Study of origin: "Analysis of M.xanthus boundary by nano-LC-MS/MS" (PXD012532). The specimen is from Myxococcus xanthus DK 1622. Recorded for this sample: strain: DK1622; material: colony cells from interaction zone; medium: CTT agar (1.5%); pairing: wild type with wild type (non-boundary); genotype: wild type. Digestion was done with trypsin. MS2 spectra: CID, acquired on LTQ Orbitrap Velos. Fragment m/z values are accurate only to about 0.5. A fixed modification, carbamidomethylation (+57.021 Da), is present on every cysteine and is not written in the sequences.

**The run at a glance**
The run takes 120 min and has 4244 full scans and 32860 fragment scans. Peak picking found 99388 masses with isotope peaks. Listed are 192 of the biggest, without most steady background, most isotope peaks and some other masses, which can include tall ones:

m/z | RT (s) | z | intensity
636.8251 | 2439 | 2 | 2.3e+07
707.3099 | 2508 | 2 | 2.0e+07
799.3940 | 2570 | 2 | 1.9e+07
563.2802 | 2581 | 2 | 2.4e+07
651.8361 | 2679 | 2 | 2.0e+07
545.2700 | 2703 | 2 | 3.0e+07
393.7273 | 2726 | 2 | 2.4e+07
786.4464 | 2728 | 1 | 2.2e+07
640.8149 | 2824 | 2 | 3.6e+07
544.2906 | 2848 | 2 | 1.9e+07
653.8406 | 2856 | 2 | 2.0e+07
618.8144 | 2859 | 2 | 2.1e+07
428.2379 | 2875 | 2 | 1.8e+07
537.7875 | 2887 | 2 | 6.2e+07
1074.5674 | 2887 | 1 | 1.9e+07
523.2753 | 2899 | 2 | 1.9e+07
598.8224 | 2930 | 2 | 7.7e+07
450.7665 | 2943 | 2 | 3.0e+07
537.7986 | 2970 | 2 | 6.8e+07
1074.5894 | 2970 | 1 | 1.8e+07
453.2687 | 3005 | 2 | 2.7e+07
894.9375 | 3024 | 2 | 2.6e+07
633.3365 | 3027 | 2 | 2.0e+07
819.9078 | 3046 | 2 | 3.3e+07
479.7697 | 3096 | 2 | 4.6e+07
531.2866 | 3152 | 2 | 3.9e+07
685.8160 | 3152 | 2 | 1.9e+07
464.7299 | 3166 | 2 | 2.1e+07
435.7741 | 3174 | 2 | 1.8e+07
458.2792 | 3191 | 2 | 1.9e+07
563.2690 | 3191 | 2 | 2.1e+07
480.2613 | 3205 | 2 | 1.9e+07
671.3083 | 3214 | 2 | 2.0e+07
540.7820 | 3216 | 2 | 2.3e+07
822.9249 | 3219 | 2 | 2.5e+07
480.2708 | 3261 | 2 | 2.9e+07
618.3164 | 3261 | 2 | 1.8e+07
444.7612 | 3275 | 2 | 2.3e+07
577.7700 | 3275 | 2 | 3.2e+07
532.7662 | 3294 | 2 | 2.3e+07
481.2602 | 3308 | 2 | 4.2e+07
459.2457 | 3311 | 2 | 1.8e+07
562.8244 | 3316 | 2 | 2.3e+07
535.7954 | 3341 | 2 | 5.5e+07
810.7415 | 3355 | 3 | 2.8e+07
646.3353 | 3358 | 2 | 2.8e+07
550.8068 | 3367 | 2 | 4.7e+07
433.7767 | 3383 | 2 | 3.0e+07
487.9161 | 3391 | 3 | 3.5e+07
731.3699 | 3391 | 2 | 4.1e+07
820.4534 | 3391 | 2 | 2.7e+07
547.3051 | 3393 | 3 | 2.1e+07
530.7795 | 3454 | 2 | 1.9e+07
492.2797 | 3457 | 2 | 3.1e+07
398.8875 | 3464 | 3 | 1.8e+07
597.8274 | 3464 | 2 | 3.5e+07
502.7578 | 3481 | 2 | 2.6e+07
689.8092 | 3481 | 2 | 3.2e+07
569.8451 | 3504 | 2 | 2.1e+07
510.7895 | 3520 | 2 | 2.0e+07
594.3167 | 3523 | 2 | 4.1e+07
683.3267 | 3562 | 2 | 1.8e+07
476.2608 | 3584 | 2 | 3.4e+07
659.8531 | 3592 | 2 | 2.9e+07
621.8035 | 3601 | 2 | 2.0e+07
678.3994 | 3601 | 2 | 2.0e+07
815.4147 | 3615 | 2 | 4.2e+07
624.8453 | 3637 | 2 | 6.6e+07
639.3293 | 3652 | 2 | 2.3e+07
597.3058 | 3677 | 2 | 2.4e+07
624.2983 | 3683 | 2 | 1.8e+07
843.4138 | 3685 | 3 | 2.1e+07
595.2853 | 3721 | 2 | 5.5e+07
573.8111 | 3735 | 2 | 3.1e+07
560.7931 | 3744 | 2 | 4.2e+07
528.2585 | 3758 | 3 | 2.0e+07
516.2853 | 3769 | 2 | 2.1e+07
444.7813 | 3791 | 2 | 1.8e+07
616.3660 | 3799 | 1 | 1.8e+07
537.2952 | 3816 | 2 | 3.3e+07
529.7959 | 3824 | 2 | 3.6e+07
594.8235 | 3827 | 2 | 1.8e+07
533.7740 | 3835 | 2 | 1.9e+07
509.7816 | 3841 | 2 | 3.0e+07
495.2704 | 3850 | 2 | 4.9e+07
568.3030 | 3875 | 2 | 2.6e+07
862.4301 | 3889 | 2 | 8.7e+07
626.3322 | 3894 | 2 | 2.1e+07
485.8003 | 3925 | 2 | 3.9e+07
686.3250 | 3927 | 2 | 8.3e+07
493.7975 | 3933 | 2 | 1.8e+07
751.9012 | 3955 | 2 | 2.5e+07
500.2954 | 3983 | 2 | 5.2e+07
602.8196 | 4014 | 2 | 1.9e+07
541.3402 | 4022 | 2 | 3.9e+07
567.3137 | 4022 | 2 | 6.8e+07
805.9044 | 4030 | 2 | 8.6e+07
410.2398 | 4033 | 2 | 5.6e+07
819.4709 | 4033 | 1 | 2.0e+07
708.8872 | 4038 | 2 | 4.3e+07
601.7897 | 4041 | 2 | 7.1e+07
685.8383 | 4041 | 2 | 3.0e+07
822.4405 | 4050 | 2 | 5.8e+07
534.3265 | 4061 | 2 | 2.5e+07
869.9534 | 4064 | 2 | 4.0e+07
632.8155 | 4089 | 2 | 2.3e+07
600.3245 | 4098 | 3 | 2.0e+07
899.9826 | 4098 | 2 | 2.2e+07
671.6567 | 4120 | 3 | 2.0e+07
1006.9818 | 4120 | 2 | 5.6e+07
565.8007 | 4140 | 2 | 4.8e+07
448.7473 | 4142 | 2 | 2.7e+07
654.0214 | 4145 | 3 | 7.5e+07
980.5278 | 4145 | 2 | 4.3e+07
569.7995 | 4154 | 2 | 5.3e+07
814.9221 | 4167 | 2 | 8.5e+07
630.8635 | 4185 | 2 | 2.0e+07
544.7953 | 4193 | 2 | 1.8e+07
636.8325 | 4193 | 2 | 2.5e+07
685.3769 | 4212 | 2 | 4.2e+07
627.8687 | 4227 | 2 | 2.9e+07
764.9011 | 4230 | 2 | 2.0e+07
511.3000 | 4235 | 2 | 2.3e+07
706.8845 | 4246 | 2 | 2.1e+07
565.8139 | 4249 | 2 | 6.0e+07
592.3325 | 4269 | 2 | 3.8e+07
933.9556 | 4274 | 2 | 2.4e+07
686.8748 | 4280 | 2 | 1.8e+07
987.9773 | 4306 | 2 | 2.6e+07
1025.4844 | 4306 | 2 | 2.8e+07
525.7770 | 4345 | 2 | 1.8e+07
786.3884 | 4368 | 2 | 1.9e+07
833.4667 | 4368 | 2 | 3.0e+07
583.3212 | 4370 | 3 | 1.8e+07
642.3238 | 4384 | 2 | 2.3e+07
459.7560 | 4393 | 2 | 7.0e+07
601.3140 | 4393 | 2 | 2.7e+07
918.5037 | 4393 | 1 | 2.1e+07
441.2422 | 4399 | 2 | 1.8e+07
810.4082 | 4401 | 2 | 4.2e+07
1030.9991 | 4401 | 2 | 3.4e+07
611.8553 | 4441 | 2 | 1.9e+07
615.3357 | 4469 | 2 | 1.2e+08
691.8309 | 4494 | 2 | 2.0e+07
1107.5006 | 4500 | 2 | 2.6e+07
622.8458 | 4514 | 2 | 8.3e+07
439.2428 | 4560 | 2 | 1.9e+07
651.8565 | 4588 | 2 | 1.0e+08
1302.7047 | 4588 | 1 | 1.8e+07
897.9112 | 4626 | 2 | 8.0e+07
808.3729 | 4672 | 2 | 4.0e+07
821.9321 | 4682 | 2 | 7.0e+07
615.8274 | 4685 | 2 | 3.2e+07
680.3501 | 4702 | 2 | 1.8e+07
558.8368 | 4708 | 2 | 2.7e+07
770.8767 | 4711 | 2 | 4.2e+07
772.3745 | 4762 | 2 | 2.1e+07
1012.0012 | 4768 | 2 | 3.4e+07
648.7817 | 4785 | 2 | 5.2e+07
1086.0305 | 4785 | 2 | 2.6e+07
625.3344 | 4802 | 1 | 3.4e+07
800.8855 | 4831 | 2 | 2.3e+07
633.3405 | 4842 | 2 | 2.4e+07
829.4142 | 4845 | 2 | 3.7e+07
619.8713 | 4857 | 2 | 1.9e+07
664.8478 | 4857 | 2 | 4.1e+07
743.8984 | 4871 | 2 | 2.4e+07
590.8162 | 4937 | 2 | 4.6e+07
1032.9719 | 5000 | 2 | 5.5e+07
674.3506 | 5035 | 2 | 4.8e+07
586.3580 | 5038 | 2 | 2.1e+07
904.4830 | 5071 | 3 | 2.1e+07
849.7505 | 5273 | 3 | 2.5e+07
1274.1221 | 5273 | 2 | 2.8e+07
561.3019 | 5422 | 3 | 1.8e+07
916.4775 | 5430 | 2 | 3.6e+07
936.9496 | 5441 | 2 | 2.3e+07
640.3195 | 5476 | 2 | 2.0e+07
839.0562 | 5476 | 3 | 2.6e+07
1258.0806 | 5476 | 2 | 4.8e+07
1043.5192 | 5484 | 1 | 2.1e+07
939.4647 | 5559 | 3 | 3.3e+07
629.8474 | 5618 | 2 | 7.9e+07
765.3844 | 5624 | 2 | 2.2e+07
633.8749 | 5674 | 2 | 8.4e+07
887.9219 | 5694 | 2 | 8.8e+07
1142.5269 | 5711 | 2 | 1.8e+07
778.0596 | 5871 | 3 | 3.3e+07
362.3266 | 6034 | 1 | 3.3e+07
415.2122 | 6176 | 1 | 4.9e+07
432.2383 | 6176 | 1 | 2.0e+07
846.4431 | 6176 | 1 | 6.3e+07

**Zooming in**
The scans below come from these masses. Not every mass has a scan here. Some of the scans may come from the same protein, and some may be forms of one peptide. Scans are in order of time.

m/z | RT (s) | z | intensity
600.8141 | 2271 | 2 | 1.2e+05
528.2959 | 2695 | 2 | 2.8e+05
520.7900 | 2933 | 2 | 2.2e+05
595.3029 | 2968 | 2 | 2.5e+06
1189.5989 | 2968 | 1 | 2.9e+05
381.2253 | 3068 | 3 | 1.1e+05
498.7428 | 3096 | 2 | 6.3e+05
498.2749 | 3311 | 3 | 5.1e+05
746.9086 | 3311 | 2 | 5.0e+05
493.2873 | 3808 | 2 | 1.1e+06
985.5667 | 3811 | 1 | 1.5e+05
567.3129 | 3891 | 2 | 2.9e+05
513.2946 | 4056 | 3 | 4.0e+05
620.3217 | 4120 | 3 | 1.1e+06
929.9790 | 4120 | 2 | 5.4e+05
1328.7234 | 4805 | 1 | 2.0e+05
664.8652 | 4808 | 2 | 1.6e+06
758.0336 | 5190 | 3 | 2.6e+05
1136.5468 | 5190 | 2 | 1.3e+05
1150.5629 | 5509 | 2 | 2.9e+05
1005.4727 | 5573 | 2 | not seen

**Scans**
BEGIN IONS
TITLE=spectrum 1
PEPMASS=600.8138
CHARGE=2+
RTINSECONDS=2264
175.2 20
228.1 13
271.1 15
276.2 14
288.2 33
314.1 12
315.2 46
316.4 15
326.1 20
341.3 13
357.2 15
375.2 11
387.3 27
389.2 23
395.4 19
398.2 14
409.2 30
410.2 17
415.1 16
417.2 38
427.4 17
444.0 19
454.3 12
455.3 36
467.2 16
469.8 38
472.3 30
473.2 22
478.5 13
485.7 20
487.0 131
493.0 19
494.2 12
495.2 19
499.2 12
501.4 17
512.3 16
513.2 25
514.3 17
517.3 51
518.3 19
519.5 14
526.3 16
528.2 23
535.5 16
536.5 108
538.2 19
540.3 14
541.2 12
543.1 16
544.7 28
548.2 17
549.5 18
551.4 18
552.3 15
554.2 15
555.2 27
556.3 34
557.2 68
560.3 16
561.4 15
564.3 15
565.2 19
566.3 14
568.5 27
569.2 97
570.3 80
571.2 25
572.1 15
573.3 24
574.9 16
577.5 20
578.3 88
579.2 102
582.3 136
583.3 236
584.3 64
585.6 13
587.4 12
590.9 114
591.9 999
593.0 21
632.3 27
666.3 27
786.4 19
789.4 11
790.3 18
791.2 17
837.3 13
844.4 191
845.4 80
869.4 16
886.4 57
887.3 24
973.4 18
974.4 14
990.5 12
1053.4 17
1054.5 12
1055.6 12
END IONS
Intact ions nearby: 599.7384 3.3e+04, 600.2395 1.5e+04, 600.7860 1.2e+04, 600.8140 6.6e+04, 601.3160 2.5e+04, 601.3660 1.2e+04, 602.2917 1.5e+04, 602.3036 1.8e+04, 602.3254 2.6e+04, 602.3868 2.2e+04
Sequences that fit:
- EVKPDDTQLR, probability 0.99
Protein: Phospho-2-dehydro-3-deoxyheptonate aldolase (aroF, Q1CZH7)
Annotated peaks: 288.2 = y2 +LR | 517.3 = y4 +TQ | 632.3 = y5 +D | 844.4 = y7 +PD | 487.0 = y8^2 +K | 536.5 = y9^2 +V | 569.2 = b5 | 666.3 = b6-H2O | 591.9 = precursor-H2O^2 | 518.3 = y4 isotope | 845.4 = y7 isotope

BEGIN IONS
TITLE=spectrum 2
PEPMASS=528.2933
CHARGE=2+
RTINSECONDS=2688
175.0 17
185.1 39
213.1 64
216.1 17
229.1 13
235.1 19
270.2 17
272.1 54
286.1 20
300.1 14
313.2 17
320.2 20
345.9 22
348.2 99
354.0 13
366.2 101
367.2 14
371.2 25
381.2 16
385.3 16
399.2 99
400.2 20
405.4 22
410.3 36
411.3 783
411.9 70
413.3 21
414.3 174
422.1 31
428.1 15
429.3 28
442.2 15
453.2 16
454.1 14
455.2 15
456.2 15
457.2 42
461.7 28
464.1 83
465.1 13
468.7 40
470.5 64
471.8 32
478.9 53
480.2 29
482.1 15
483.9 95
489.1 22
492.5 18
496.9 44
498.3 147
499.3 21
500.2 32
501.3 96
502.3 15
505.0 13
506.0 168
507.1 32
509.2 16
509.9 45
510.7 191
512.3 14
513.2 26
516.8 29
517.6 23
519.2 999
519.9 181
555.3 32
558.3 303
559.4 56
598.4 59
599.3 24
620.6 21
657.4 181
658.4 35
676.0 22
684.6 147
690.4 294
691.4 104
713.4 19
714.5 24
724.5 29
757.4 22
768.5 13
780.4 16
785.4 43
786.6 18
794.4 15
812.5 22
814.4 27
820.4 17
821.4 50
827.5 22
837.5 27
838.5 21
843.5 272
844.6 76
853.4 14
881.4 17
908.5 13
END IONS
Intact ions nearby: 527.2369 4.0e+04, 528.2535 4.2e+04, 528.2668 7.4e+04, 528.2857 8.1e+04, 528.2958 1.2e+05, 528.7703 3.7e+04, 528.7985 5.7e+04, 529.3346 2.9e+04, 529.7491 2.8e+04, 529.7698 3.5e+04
Sequences that fit:
- VLGEVGPQTR, probability 0.99
Protein: Arginine N-succinyltransferase (MXAN_6454, Q1CYE6)
Annotated peaks: 501.3 = y4 | 558.3 = y5 +G | 657.4 = y6 +V | 843.5 = y8 +GE | 213.1 = b2 +VL | 399.2 = b4 +GE | 498.3 = b5 +V | 555.3 = b6 +G | 480.2 = b5-H2O | 185.1 = a2 | 371.2 = a4 | 519.2 = precursor-H2O^2 | 400.2 = b4 isotope | 499.3 = b5 isotope | 502.3 = y4 isotope | 559.4 = y5 isotope | 658.4 = y6 isotope | 844.6 = y8 isotope

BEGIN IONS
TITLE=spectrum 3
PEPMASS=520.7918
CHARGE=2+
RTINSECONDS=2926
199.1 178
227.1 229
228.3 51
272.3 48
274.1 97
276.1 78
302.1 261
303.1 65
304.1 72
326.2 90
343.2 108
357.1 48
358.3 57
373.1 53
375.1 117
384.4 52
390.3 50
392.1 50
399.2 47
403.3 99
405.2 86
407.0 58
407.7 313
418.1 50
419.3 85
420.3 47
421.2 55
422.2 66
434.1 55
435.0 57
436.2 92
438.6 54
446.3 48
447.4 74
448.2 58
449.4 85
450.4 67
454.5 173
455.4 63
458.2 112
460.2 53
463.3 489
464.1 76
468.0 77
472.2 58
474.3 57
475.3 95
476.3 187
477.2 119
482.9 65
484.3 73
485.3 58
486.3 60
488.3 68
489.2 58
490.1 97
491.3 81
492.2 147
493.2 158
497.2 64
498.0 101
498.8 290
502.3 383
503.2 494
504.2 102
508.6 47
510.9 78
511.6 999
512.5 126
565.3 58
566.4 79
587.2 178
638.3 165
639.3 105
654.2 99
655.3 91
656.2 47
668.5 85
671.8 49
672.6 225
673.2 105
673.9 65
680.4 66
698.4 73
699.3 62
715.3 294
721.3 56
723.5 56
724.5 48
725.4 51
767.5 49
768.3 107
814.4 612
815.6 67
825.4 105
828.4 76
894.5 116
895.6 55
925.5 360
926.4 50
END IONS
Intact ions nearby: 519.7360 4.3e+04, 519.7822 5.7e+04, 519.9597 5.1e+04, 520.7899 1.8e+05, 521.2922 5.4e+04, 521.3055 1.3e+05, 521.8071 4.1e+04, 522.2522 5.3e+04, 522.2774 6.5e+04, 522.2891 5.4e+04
Sequences that fit:
- LIVQEDARP, probability 0.99
Protein: PTS system, IIA component (MXAN_1066, Q1DDE7)
Annotated peaks: 343.2 = y3 +ARP | 458.2 = y4 +D | 587.2 = y5 +E | 715.3 = y6 +Q | 814.4 = y7 +V | 407.7 = y7^2 | 227.1 = b2 +LI | 326.2 = b3 +V | 925.5 = b8 | 463.3 = b8^2 | 565.3 = b5-H2O | 566.4 = b5-NH3 | 680.4 = b6-H2O | 199.1 = a2 | 511.6 = precursor-H2O^2 | 815.6 = y7 isotope | 926.4 = b8 isotope

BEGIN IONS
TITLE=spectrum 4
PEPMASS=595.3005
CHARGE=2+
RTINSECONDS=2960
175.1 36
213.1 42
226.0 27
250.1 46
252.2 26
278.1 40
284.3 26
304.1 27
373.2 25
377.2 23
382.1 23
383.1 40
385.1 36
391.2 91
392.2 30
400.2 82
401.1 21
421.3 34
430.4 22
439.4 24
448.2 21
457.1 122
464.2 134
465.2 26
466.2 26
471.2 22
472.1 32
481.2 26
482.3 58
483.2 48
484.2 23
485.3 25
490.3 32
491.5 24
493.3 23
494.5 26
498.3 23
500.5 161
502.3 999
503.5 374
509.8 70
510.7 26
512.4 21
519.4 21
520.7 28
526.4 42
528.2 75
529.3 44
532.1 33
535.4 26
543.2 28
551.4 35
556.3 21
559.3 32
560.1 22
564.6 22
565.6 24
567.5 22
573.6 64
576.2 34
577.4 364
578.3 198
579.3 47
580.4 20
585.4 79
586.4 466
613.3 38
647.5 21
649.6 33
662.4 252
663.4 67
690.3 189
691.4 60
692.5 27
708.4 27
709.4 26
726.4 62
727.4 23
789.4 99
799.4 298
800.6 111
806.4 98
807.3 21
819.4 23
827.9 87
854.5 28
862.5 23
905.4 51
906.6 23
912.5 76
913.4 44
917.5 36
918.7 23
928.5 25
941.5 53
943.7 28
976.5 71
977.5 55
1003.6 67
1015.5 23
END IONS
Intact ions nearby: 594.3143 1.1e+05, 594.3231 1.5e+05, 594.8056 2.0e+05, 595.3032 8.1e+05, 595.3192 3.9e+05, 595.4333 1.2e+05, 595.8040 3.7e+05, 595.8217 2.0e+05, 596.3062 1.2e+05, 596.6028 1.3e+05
Sequences that fit:
- GNTQVILCER, probability 0.99
Protein: Phospho-2-dehydro-3-deoxyheptonate aldolase (aroF, Q1CZH7)
Annotated peaks: 175.1 = y1 +R | 304.1 = y2 +E | 464.2 = y3 +C | 577.4 = y4 +L | 690.3 = y5 +I | 789.4 = y6 +V | 917.5 = y7 +Q | 613.3 = b6 | 726.4 = b7 +L | 1015.5 = b9 +CE | 559.3 = y4-H2O | 383.1 = b4-H2O | 482.3 = b5-H2O | 708.4 = b7-H2O | 373.2 = a4 | 586.4 = precursor-H2O^2 | 465.2 = y3 isotope | 691.4 = y5 isotope | 727.4 = b7 isotope

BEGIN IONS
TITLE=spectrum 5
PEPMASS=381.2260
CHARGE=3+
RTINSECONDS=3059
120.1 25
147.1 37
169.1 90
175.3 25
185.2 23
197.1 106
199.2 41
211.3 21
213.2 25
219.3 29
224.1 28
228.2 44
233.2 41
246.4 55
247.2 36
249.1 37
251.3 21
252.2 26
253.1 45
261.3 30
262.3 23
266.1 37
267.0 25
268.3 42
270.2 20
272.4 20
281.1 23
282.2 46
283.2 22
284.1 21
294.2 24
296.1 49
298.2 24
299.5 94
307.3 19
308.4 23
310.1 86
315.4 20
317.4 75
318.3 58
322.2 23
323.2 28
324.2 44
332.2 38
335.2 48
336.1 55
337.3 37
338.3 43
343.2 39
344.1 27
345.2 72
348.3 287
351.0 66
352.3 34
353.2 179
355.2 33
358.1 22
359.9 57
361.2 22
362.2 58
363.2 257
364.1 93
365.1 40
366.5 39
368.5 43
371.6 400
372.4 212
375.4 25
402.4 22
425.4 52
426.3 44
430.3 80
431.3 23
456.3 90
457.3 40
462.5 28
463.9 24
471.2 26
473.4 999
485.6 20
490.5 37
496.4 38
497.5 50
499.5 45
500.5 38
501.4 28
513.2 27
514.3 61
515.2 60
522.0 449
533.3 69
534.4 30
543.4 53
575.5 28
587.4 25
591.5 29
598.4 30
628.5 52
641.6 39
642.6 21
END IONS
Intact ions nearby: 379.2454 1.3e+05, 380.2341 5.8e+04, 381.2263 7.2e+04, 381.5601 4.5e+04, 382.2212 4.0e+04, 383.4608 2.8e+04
Sequences that fit: no confident match

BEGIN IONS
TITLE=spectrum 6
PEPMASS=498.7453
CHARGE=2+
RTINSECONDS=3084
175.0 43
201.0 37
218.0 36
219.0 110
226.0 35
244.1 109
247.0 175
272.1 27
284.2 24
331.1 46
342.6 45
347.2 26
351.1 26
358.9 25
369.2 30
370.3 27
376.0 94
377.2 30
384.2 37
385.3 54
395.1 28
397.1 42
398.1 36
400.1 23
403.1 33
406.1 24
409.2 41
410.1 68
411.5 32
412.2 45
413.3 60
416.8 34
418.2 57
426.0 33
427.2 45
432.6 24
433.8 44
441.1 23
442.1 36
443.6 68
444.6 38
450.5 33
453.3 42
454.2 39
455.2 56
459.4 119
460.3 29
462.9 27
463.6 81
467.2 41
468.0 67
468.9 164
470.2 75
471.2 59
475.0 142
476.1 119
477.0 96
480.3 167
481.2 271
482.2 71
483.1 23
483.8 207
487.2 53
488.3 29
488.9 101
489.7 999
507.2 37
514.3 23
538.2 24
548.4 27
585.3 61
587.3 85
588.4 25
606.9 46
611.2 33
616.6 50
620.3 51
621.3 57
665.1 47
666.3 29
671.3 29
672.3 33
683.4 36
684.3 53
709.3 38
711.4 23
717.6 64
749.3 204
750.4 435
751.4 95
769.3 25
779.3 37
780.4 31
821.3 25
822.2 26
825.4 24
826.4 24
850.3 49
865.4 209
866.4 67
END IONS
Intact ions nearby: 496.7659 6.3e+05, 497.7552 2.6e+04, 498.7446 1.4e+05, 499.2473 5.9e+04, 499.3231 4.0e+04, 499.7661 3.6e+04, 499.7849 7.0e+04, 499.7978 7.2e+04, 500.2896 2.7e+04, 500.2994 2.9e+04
Sequences that fit:
- MDYQQLAK, probability 0.99
Protein: PmbA/tldD protein (MXAN_2518, Q1D9D6)
Annotated peaks: 218.0 = y2 +AK | 331.1 = y3 +L | 459.4 = y4 +Q | 587.3 = y5 +Q | 750.4 = y6 +Y | 376.0 = y6^2 | 865.4 = y7 +D | 247.0 = b2 +MD | 410.1 = b3 +Y | 538.2 = b4 +Q | 779.3 = b6 +QL | 850.3 = b7 +A | 219.0 = a2 | 489.7 = precursor-H2O^2 | 460.3 = y4 isotope | 588.4 = y5 isotope | 751.4 = y6 isotope | 866.4 = y7 isotope

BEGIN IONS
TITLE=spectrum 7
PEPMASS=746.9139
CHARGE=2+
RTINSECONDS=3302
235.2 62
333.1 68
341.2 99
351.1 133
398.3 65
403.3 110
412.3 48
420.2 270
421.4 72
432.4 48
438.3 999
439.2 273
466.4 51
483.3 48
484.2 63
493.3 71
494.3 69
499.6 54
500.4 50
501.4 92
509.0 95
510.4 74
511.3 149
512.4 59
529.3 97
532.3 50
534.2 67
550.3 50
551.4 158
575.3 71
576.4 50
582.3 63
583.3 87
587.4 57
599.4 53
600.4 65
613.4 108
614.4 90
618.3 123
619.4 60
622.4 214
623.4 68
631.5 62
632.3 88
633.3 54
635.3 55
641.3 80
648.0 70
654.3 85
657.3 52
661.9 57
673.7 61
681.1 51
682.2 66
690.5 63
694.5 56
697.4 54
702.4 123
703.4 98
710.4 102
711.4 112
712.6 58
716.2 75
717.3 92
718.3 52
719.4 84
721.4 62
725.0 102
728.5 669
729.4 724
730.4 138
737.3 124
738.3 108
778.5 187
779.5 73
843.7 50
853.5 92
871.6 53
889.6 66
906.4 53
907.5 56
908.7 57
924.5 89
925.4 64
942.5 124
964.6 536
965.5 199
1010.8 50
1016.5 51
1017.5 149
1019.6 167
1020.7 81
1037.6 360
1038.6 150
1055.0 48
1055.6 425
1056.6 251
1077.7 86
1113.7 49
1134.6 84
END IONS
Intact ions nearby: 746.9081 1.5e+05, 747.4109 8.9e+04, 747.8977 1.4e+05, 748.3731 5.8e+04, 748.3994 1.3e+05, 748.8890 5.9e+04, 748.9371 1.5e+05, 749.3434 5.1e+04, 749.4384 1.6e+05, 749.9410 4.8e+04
Sequences that fit:
- LGSTGIGEGVAIPHGK, probability 0.99
Protein: PTS system, IIA component (MXAN_1066, Q1DDE7)
Annotated peaks: 438.3 = y4 | 551.4 = y5 +I | 622.4 = y6 +A | 721.4 = y7 +V | 778.5 = y8 +G | 907.5 = y9 +E | 964.6 = y10 +G | 1077.7 = y11 +I | 618.3 = y13^2 +TG | 661.9 = y14^2 +S | 529.3 = b6 | 871.6 = b10 | 942.5 = b11 +A | 1055.6 = b12 +I | 420.2 = y4-H2O | 889.6 = y9-H2O | 398.3 = b5-H2O | 511.3 = b6-H2O | 697.4 = b8-H2O | 853.5 = b10-H2O | 924.5 = b11-H2O | 1037.6 = b12-H2O | 501.4 = a6 | 341.2 = y3 or b4-H2O | 1134.6 = y12 or b13-H2O | 421.4 = y4-H2O isotope | 439.2 = y4 isotope | 512.4 = b6-H2O isotope | 623.4 = y6 isotope | 779.5 = y8 isotope | 925.4 = b11-H2O isotope | 965.5 = y10 isotope | 1038.6 = b12-H2O isotope | 1056.6 = b12 isotope

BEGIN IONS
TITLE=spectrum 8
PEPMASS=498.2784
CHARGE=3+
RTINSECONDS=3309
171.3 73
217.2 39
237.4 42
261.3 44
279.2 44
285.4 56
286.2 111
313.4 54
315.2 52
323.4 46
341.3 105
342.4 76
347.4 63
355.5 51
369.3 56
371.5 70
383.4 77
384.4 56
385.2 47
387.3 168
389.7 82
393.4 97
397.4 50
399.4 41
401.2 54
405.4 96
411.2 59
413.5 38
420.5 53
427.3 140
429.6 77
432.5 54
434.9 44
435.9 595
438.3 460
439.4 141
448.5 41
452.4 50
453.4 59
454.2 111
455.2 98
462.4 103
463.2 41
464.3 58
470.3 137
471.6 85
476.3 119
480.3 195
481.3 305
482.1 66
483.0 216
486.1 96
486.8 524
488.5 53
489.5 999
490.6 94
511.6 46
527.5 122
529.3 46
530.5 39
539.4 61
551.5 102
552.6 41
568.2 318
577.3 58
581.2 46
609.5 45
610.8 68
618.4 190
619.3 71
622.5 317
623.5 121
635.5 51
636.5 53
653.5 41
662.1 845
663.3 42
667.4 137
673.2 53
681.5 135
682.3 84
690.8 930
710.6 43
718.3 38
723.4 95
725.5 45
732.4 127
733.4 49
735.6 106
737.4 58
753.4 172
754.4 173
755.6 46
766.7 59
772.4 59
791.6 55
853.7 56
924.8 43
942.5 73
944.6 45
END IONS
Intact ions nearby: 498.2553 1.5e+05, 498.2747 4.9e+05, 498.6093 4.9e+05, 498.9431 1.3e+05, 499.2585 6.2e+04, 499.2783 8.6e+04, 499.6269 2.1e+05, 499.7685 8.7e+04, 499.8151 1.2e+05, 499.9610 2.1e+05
The same neutral mass as scan 7, at another charge and at about the same time. Shared peaks include scan 7's b6, b11, y4, y5, y6, y13^2 and y14^2.
Sequences that fit:
- LGSTGIGEGVAIPHGK, probability 0.99
Protein: PTS system, IIA component (MXAN_1066, Q1DDE7)
Annotated peaks: 341.3 = y3 +HGK | 438.3 = y4 +P | 551.5 = y5 +I | 622.5 = y6 +A | 389.7 = y8^2 +GV | 454.2 = y9^2 +E | 483.0 = y10^2 +G | 618.4 = y13^2 +TGI | 662.1 = y14^2 +S | 690.8 = y15^2 +G | 529.3 = b6 | 772.4 = b9 +GEG | 942.5 = b11 +VA | 471.6 = b11^2 | 681.5 = y15-H2O^2 | 754.4 = b9-H2O | 427.3 = b10-H2O^2 | 439.4 = y4 isotope | 552.6 = y5 isotope | 623.5 = y6 isotope | 755.6 = b9-H2O isotope

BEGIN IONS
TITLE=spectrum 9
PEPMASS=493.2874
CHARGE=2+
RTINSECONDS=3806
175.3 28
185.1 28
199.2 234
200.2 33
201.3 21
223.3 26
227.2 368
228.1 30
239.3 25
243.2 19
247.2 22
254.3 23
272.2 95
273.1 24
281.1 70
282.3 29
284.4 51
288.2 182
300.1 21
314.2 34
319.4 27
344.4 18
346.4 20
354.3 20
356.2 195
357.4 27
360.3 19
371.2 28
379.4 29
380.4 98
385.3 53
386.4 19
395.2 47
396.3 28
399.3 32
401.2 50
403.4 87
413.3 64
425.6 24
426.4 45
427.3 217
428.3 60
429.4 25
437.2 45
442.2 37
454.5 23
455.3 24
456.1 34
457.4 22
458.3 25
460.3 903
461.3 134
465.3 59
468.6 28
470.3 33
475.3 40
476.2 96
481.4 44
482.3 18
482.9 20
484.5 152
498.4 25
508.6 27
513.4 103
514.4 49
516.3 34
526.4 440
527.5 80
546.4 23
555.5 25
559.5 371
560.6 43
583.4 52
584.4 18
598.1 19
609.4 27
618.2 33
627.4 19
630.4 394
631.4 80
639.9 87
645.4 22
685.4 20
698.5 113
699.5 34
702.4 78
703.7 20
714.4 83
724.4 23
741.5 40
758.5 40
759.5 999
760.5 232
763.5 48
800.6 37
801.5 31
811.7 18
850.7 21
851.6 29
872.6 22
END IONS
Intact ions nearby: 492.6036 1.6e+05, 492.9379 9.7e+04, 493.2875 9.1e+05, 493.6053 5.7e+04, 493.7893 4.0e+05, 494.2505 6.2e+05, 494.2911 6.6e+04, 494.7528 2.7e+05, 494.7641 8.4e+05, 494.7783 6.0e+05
Sequences that fit:
- LLEAVGDLR, probability 0.99
Protein: Phospho-2-dehydro-3-deoxyheptonate aldolase (aroF, Q1CZH7)
Annotated peaks: 175.3 = y1 +R | 288.2 = y2 +L | 403.4 = y3 +D | 460.3 = y4 +G | 559.5 = y5 +V | 630.4 = y6 +A | 759.5 = y7 +E | 380.4 = y7^2 | 872.6 = y8 +L | 227.2 = b2 +LL | 356.2 = b3 +E | 427.3 = b4 +A | 526.4 = b5 +V | 583.4 = b6 +G | 698.5 = b7 +D | 385.3 = y3-H2O | 741.5 = y7-H2O | 199.2 = a2 | 484.5 = precursor-H2O^2 | 386.4 = y3-H2O isotope | 428.3 = b4 isotope | 461.3 = y4 isotope | 527.5 = b5 isotope | 560.6 = y5 isotope | 584.4 = b6 isotope | 631.4 = y6 isotope | 699.5 = b7 isotope | 760.5 = y7 isotope

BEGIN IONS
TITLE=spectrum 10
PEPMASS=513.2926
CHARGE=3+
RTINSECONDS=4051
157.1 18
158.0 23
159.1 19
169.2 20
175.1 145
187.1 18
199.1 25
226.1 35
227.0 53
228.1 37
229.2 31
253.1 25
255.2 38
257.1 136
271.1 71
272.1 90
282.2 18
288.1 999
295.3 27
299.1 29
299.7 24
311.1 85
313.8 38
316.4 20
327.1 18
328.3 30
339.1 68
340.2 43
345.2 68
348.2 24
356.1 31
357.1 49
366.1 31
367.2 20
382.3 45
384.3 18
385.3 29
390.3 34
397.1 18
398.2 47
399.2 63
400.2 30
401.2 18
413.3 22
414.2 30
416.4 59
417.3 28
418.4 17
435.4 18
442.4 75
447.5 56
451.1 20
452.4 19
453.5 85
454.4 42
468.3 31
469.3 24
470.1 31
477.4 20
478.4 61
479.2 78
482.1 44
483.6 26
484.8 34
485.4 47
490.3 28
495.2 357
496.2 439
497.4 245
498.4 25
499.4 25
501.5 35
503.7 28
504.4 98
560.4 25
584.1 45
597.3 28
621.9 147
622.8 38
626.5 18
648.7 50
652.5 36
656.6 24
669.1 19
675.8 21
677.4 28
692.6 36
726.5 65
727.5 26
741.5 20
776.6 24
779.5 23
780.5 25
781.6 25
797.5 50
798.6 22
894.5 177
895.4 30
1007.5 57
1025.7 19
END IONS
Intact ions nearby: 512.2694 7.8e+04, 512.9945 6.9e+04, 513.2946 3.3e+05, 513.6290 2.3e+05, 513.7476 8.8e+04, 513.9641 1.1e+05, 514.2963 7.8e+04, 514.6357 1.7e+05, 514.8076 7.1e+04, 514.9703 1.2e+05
Sequences that fit:
- ELTRPLSDLPAGIR, probability 0.99
Protein: DUF3006 domain-containing protein (MXAN_5722, Q1D0G3)
Annotated peaks: 175.1 = y1 +R | 288.1 = y2 +I | 345.2 = y3 +G | 416.4 = y4 +A | 257.1 = y5^2 +P | 741.5 = y7 +DL | 797.5 = b7 | 495.2 = y5-H2O | 496.2 = y5-NH3 | 894.5 = b8-H2O | 504.4 = b9-H2O^2 | 798.6 = b7 isotope | 895.4 = b8-H2O isotope

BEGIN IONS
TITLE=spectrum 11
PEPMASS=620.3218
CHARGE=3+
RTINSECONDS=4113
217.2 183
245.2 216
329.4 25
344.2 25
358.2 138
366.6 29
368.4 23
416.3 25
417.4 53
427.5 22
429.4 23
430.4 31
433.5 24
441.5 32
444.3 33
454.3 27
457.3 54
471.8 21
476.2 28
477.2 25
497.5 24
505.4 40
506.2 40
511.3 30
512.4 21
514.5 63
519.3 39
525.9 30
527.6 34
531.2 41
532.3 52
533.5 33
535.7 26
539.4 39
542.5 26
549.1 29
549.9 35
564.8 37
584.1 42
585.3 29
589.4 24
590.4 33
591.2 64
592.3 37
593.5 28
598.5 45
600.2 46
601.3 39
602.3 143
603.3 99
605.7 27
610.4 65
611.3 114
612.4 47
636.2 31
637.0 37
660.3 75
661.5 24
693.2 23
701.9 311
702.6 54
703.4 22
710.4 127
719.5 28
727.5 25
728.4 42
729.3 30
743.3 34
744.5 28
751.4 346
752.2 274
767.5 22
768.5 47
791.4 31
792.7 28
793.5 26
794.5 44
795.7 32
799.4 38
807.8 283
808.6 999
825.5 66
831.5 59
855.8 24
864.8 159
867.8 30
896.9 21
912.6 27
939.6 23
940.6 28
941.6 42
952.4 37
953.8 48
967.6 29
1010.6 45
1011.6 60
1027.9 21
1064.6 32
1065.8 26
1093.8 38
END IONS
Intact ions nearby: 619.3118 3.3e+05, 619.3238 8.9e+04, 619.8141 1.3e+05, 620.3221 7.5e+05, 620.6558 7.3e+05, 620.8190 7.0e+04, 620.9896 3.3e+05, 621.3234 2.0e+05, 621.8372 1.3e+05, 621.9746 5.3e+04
Sequences that fit:
- MLIVMRPDATAQDIER, probability 0.99
Protein: Phospho-2-dehydro-3-deoxyheptonate aldolase (aroF, Q1CZH7)
Annotated peaks: 532.3 = y4 | 660.3 = y5 +Q | 701.9 = y12^2 | 751.4 = y13^2 +V | 807.8 = y14^2 +I | 864.8 = y15^2 +L | 245.2 = b2 +ML | 358.2 = b3 +I | 457.3 = b4 +V | 217.2 = a2 | 661.5 = y5 isotope

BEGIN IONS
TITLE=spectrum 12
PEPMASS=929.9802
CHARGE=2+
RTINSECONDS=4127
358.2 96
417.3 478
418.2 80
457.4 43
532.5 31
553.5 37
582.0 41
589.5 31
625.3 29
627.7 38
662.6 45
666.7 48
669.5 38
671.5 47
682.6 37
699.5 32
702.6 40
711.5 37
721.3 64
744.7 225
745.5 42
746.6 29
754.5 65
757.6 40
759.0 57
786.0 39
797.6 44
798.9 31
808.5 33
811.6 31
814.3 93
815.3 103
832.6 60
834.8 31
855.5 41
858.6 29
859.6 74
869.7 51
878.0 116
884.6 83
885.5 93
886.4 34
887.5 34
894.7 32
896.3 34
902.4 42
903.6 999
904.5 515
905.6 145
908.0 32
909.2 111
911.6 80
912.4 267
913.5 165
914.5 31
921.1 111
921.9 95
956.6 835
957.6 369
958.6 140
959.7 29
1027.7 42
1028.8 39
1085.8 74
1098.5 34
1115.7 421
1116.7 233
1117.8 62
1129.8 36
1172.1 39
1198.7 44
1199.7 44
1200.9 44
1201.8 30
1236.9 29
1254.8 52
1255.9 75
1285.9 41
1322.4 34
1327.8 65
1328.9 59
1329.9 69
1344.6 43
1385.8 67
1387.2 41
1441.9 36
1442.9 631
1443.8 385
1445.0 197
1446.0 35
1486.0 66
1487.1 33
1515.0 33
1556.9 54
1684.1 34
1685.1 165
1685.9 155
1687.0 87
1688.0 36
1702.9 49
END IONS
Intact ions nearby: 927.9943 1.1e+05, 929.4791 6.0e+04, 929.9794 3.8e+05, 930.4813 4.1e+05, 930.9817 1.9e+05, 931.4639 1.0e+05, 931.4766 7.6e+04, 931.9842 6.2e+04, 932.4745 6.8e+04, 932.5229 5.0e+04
The same neutral mass as scan 11, in a different charge state and at about the same time. The peaks in common include scan 11's b3, b4 and y4.
Sequences that fit:
- MLIVMRPDATAQDIER, probability 0.99
Protein: Phospho-2-dehydro-3-deoxyheptonate aldolase (aroF, Q1CZH7)
Annotated peaks: 417.3 = y3 +IER | 532.5 = y4 +D | 832.6 = y7 +TAQ | 903.6 = y8 +A | 1115.7 = y10 +PD | 358.2 = b3 +MLI | 457.4 = b4 +V | 744.7 = b6 +MR | 956.6 = b8 +PD | 1027.7 = b9 +A | 1199.7 = b11 +TA | 1327.8 = b12 +Q | 1442.9 = b13 +D | 1685.1 = b15 +IE | 885.5 = y8-H2O | 1098.5 = y10-NH3 | 1254.8 = y11-NH3 | 1385.8 = y12-NH3 | 921.1 = precursor-H2O^2 | 418.2 = y3 isotope | 745.5 = b6 isotope | 886.4 = y8-H2O isotope | 904.5 = y8 isotope | 957.6 = b8 isotope | 1116.7 = y10 isotope | 1328.9 = b12 isotope | 1443.8 = b13 isotope | 1685.9 = b15 isotope

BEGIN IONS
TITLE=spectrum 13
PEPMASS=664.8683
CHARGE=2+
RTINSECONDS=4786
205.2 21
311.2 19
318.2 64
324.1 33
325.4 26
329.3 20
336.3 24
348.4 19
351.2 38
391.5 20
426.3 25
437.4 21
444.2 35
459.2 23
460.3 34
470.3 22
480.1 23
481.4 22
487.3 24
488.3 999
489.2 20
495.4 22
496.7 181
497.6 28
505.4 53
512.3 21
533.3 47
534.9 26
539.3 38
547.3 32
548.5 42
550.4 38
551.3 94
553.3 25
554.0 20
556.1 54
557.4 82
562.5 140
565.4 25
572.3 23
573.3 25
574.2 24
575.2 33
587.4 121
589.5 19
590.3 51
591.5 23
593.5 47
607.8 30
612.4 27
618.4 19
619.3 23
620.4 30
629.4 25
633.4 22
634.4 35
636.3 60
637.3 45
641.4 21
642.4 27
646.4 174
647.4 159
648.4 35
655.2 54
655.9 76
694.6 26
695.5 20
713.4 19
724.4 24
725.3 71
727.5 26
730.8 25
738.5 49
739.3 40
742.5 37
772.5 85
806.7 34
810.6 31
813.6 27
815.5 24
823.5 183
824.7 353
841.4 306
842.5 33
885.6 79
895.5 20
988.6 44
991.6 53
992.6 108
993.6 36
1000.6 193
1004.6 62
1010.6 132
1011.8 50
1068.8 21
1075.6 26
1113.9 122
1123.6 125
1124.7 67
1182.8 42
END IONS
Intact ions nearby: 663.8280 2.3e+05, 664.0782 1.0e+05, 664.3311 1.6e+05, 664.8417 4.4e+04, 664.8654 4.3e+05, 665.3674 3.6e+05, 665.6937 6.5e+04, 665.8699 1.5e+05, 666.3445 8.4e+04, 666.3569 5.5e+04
Sequences that fit:
- NTLDLNAVPMLK, probability 0.99
Protein: Phospho-2-dehydro-3-deoxyheptonate aldolase (aroF, Q1CZH7)
Annotated peaks: 488.3 = y4 | 587.4 = y5 +V | 772.5 = y7 +NA | 885.6 = y8 +L | 1000.6 = y9 +D | 1113.9 = y10 +L | 329.3 = b3 +NTL | 444.2 = b4 +D | 557.4 = b5 +L | 742.5 = b7 +NA | 841.4 = b8 +V | 470.3 = y4-H2O | 641.4 = y6-NH3 | 311.2 = b3-H2O | 426.3 = b4-H2O | 539.3 = b5-H2O | 724.4 = b7-H2O | 725.3 = b7-NH3 | 823.5 = b8-H2O | 489.2 = y4 isotope | 842.5 = b8 isotope

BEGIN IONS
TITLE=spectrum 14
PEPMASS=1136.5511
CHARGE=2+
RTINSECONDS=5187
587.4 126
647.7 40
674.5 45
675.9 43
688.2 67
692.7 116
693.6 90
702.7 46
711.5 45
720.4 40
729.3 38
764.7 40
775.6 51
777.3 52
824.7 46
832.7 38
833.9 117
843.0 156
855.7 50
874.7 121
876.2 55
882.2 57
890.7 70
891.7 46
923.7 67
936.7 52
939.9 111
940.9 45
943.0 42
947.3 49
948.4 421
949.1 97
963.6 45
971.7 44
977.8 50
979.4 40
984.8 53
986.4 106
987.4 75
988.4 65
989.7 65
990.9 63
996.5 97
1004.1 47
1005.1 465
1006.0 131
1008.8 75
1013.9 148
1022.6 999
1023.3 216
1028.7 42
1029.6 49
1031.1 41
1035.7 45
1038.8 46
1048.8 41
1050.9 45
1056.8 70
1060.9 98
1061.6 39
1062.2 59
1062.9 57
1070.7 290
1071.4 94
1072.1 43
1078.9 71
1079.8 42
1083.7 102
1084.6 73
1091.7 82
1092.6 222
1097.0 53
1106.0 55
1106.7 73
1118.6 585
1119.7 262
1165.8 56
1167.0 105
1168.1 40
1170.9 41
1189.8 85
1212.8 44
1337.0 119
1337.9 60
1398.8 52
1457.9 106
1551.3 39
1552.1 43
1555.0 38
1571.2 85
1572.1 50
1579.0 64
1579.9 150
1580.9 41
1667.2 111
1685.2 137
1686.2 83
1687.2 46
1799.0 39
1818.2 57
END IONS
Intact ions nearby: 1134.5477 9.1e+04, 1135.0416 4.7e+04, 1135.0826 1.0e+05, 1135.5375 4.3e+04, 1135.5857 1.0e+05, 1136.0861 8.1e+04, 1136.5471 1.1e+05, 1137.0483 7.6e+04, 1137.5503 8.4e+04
Sequences that fit:
- IDPFDGGPHFEADTADISLVR, probability 0.99
Protein: Arginine N-succinyltransferase (MXAN_6454, Q1CYE6)
Annotated peaks: 587.4 = y5 | 874.7 = y8 +TAD | 989.7 = y9 +D | 1060.9 = y10 +A | 1189.8 = y11 +E | 1337.0 = y12 +F | 1571.2 = y14 +PH | 1685.2 = y16 +GG | 843.0 = y16^2 | 1022.6 = y19^2 +PFD | 936.7 = b9 | 1083.7 = b10 +F | 1212.8 = b11 +E | 1398.8 = b13 +AD | 1799.0 = b17 | 971.7 = y9-H2O | 1667.2 = y16-H2O | 1013.9 = y19-H2O^2 | 1071.4 = y20-H2O^2 | 674.5 = a7 | 1084.6 = b10 isotope | 1337.9 = y12 isotope | 1572.1 = y14 isotope | 1686.2 = y16 isotope

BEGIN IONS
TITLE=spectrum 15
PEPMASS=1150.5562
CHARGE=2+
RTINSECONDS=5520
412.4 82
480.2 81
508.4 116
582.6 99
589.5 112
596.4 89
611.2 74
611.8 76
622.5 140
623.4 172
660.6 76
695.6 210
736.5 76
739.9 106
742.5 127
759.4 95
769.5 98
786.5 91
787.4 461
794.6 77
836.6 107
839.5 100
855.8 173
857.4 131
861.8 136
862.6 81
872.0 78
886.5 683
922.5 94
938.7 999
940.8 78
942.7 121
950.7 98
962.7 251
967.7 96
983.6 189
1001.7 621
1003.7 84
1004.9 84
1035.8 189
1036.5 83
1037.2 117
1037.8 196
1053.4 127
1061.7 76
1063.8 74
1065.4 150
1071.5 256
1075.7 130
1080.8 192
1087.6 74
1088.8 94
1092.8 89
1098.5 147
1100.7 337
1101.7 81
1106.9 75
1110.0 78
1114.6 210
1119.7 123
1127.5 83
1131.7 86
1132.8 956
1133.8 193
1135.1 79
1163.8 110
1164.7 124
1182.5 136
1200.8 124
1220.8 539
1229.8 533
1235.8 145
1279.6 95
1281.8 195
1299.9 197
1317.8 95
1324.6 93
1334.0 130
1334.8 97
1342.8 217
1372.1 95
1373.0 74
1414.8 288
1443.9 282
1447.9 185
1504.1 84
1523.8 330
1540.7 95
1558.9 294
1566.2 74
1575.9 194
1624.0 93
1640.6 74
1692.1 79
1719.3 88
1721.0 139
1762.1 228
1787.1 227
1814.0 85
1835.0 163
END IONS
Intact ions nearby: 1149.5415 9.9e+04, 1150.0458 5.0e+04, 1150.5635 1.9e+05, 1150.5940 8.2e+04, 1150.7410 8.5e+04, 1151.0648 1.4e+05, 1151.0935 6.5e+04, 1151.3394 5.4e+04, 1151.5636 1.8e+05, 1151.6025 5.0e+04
Sequences that fit:
- EGDVLDLDTLEVDPEATEALR, probability 0.99
Protein: DUF3006 domain-containing protein (MXAN_5722, Q1D0G3)
Annotated peaks: 589.5 = y5 | 660.6 = y6 +A | 886.5 = y8 +PE | 1001.7 = y9 +D | 1100.7 = y10 +V | 1229.8 = y11 +E | 1342.8 = y12 +L | 1443.9 = y13 +T | 1558.9 = y14 +D | 836.6 = y15^2 +L | 1787.1 = y16 +D | 950.7 = y17^2 +L | 742.5 = b7 | 857.4 = b8 +D | 1071.5 = b10 +TL | 1200.8 = b11 +E | 1299.9 = b12 +V | 1414.8 = b13 +D | 983.6 = y9-H2O | 611.2 = b6-H2O | 839.5 = b8-H2O | 1281.8 = b12-H2O | 1101.7 = y10 isotope

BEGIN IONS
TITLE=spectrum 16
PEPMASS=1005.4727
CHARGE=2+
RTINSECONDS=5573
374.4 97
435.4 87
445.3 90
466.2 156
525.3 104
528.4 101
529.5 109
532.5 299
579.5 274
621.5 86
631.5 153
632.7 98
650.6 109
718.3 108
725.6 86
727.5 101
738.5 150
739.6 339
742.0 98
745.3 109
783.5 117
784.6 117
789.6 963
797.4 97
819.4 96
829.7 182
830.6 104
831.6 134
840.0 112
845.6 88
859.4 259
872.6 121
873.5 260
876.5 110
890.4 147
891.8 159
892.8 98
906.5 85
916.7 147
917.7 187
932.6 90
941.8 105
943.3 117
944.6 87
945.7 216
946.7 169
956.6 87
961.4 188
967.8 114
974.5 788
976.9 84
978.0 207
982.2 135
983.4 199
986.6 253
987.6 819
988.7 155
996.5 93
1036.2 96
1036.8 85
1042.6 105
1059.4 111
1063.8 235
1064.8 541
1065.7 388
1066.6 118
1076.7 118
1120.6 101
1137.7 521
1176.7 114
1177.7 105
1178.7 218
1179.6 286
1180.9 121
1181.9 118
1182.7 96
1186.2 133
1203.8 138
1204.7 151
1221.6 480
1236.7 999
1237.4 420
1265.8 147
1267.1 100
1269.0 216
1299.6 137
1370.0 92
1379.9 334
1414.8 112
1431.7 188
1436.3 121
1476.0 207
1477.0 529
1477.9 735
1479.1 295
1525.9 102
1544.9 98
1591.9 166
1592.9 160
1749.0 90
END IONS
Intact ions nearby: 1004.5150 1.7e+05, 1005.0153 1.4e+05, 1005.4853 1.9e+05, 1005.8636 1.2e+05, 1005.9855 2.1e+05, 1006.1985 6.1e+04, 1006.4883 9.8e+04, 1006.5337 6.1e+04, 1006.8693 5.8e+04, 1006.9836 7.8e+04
Sequences that fit:
- DITDWNQYGGAPILGFDK, probability 0.90
Protein: Phosphate acyltransferase (plsX, Q1D9B1)
Annotated peaks: 466.2 = y4 | 579.5 = y5 +L | 789.6 = y7 +PI | 917.7 = y9 +GA | 974.5 = y10 +G | 1137.7 = y11 +Y | 1265.8 = y12 +Q | 1379.9 = y13 +N | 783.5 = y14^2 +W | 891.8 = y16^2 +TD | 445.3 = b4 | 631.5 = b5 +W | 745.3 = b6 +N | 873.5 = b7 +Q | 1221.6 = b11 | 1431.7 = b13 +PI | 1544.9 = b14 +L | 1749.0 = b16 +GF | 727.5 = b6-H2O | 1414.8 = b13-NH3 | 996.5 = precursor-H2O^2

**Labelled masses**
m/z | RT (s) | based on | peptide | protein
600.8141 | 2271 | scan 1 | EVKPDDTQLR | aroF
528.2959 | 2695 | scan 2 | VLGEVGPQTR | Arginine N-succinyltransferase (Q1CYE6)
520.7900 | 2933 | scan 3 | LIVQEDARP | PTS system, IIA component (Q1DDE7)
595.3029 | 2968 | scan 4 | GNTQVILCER | aroF
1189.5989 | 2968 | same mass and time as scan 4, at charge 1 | GNTQVILCER | aroF
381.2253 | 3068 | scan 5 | unknown | -
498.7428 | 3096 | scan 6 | MDYQQLAK | PmbA/tldD protein (Q1D9D6)
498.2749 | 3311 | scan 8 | LGSTGIGEGVAIPHGK | PTS system, IIA component (Q1DDE7)
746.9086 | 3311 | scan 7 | LGSTGIGEGVAIPHGK | PTS system, IIA component (Q1DDE7)
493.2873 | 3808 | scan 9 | LLEAVGDLR | aroF
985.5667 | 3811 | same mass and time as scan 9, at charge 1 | LLEAVGDLR | aroF
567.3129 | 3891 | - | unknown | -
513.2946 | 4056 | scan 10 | ELTRPLSDLPAGIR | DUF3006 domain-containing protein (Q1D0G3)
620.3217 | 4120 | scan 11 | MLIVMRPDATAQDIER | aroF
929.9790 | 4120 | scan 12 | MLIVMRPDATAQDIER | aroF
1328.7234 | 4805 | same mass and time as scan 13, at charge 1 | NTLDLNAVPMLK | aroF
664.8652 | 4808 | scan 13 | NTLDLNAVPMLK | aroF
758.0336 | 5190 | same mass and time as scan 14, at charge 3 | IDPFDGGPHFEADTADISLVR | Arginine N-succinyltransferase (Q1CYE6)
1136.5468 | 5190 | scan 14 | IDPFDGGPHFEADTADISLVR | Arginine N-succinyltransferase (Q1CYE6)
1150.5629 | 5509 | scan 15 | EGDVLDLDTLEVDPEATEALR | DUF3006 domain-containing protein (Q1D0G3)
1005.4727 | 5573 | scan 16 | DITDWNQYGGAPILGFDK | plsX

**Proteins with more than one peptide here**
- Scans 1, 4, 9, 11, 12 and 13: 5 peptides of Phospho-2-dehydro-3-deoxyheptonate aldolase (aroF, Q1CZH7). These scans cover residues 1-16, 75-84, 193-201, 228-237 and 248-259 of its 341 residues.
- Scans 2 and 14: 2 peptides of Arginine N-succinyltransferase (MXAN_6454, Q1CYE6). These scans cover residues 225-234 and 251-271 of its 341 residues.
- Scans 3, 7 and 8: 2 peptides of PTS system, IIA component (MXAN_1066, Q1DDE7). These scans cover residues 54-69 and 145-153 of its 153 residues.
- Scans 10 and 15: 2 peptides of DUF3006 domain-containing protein (MXAN_5722, Q1D0G3). These scans cover residues 23-57 of its 81 residues.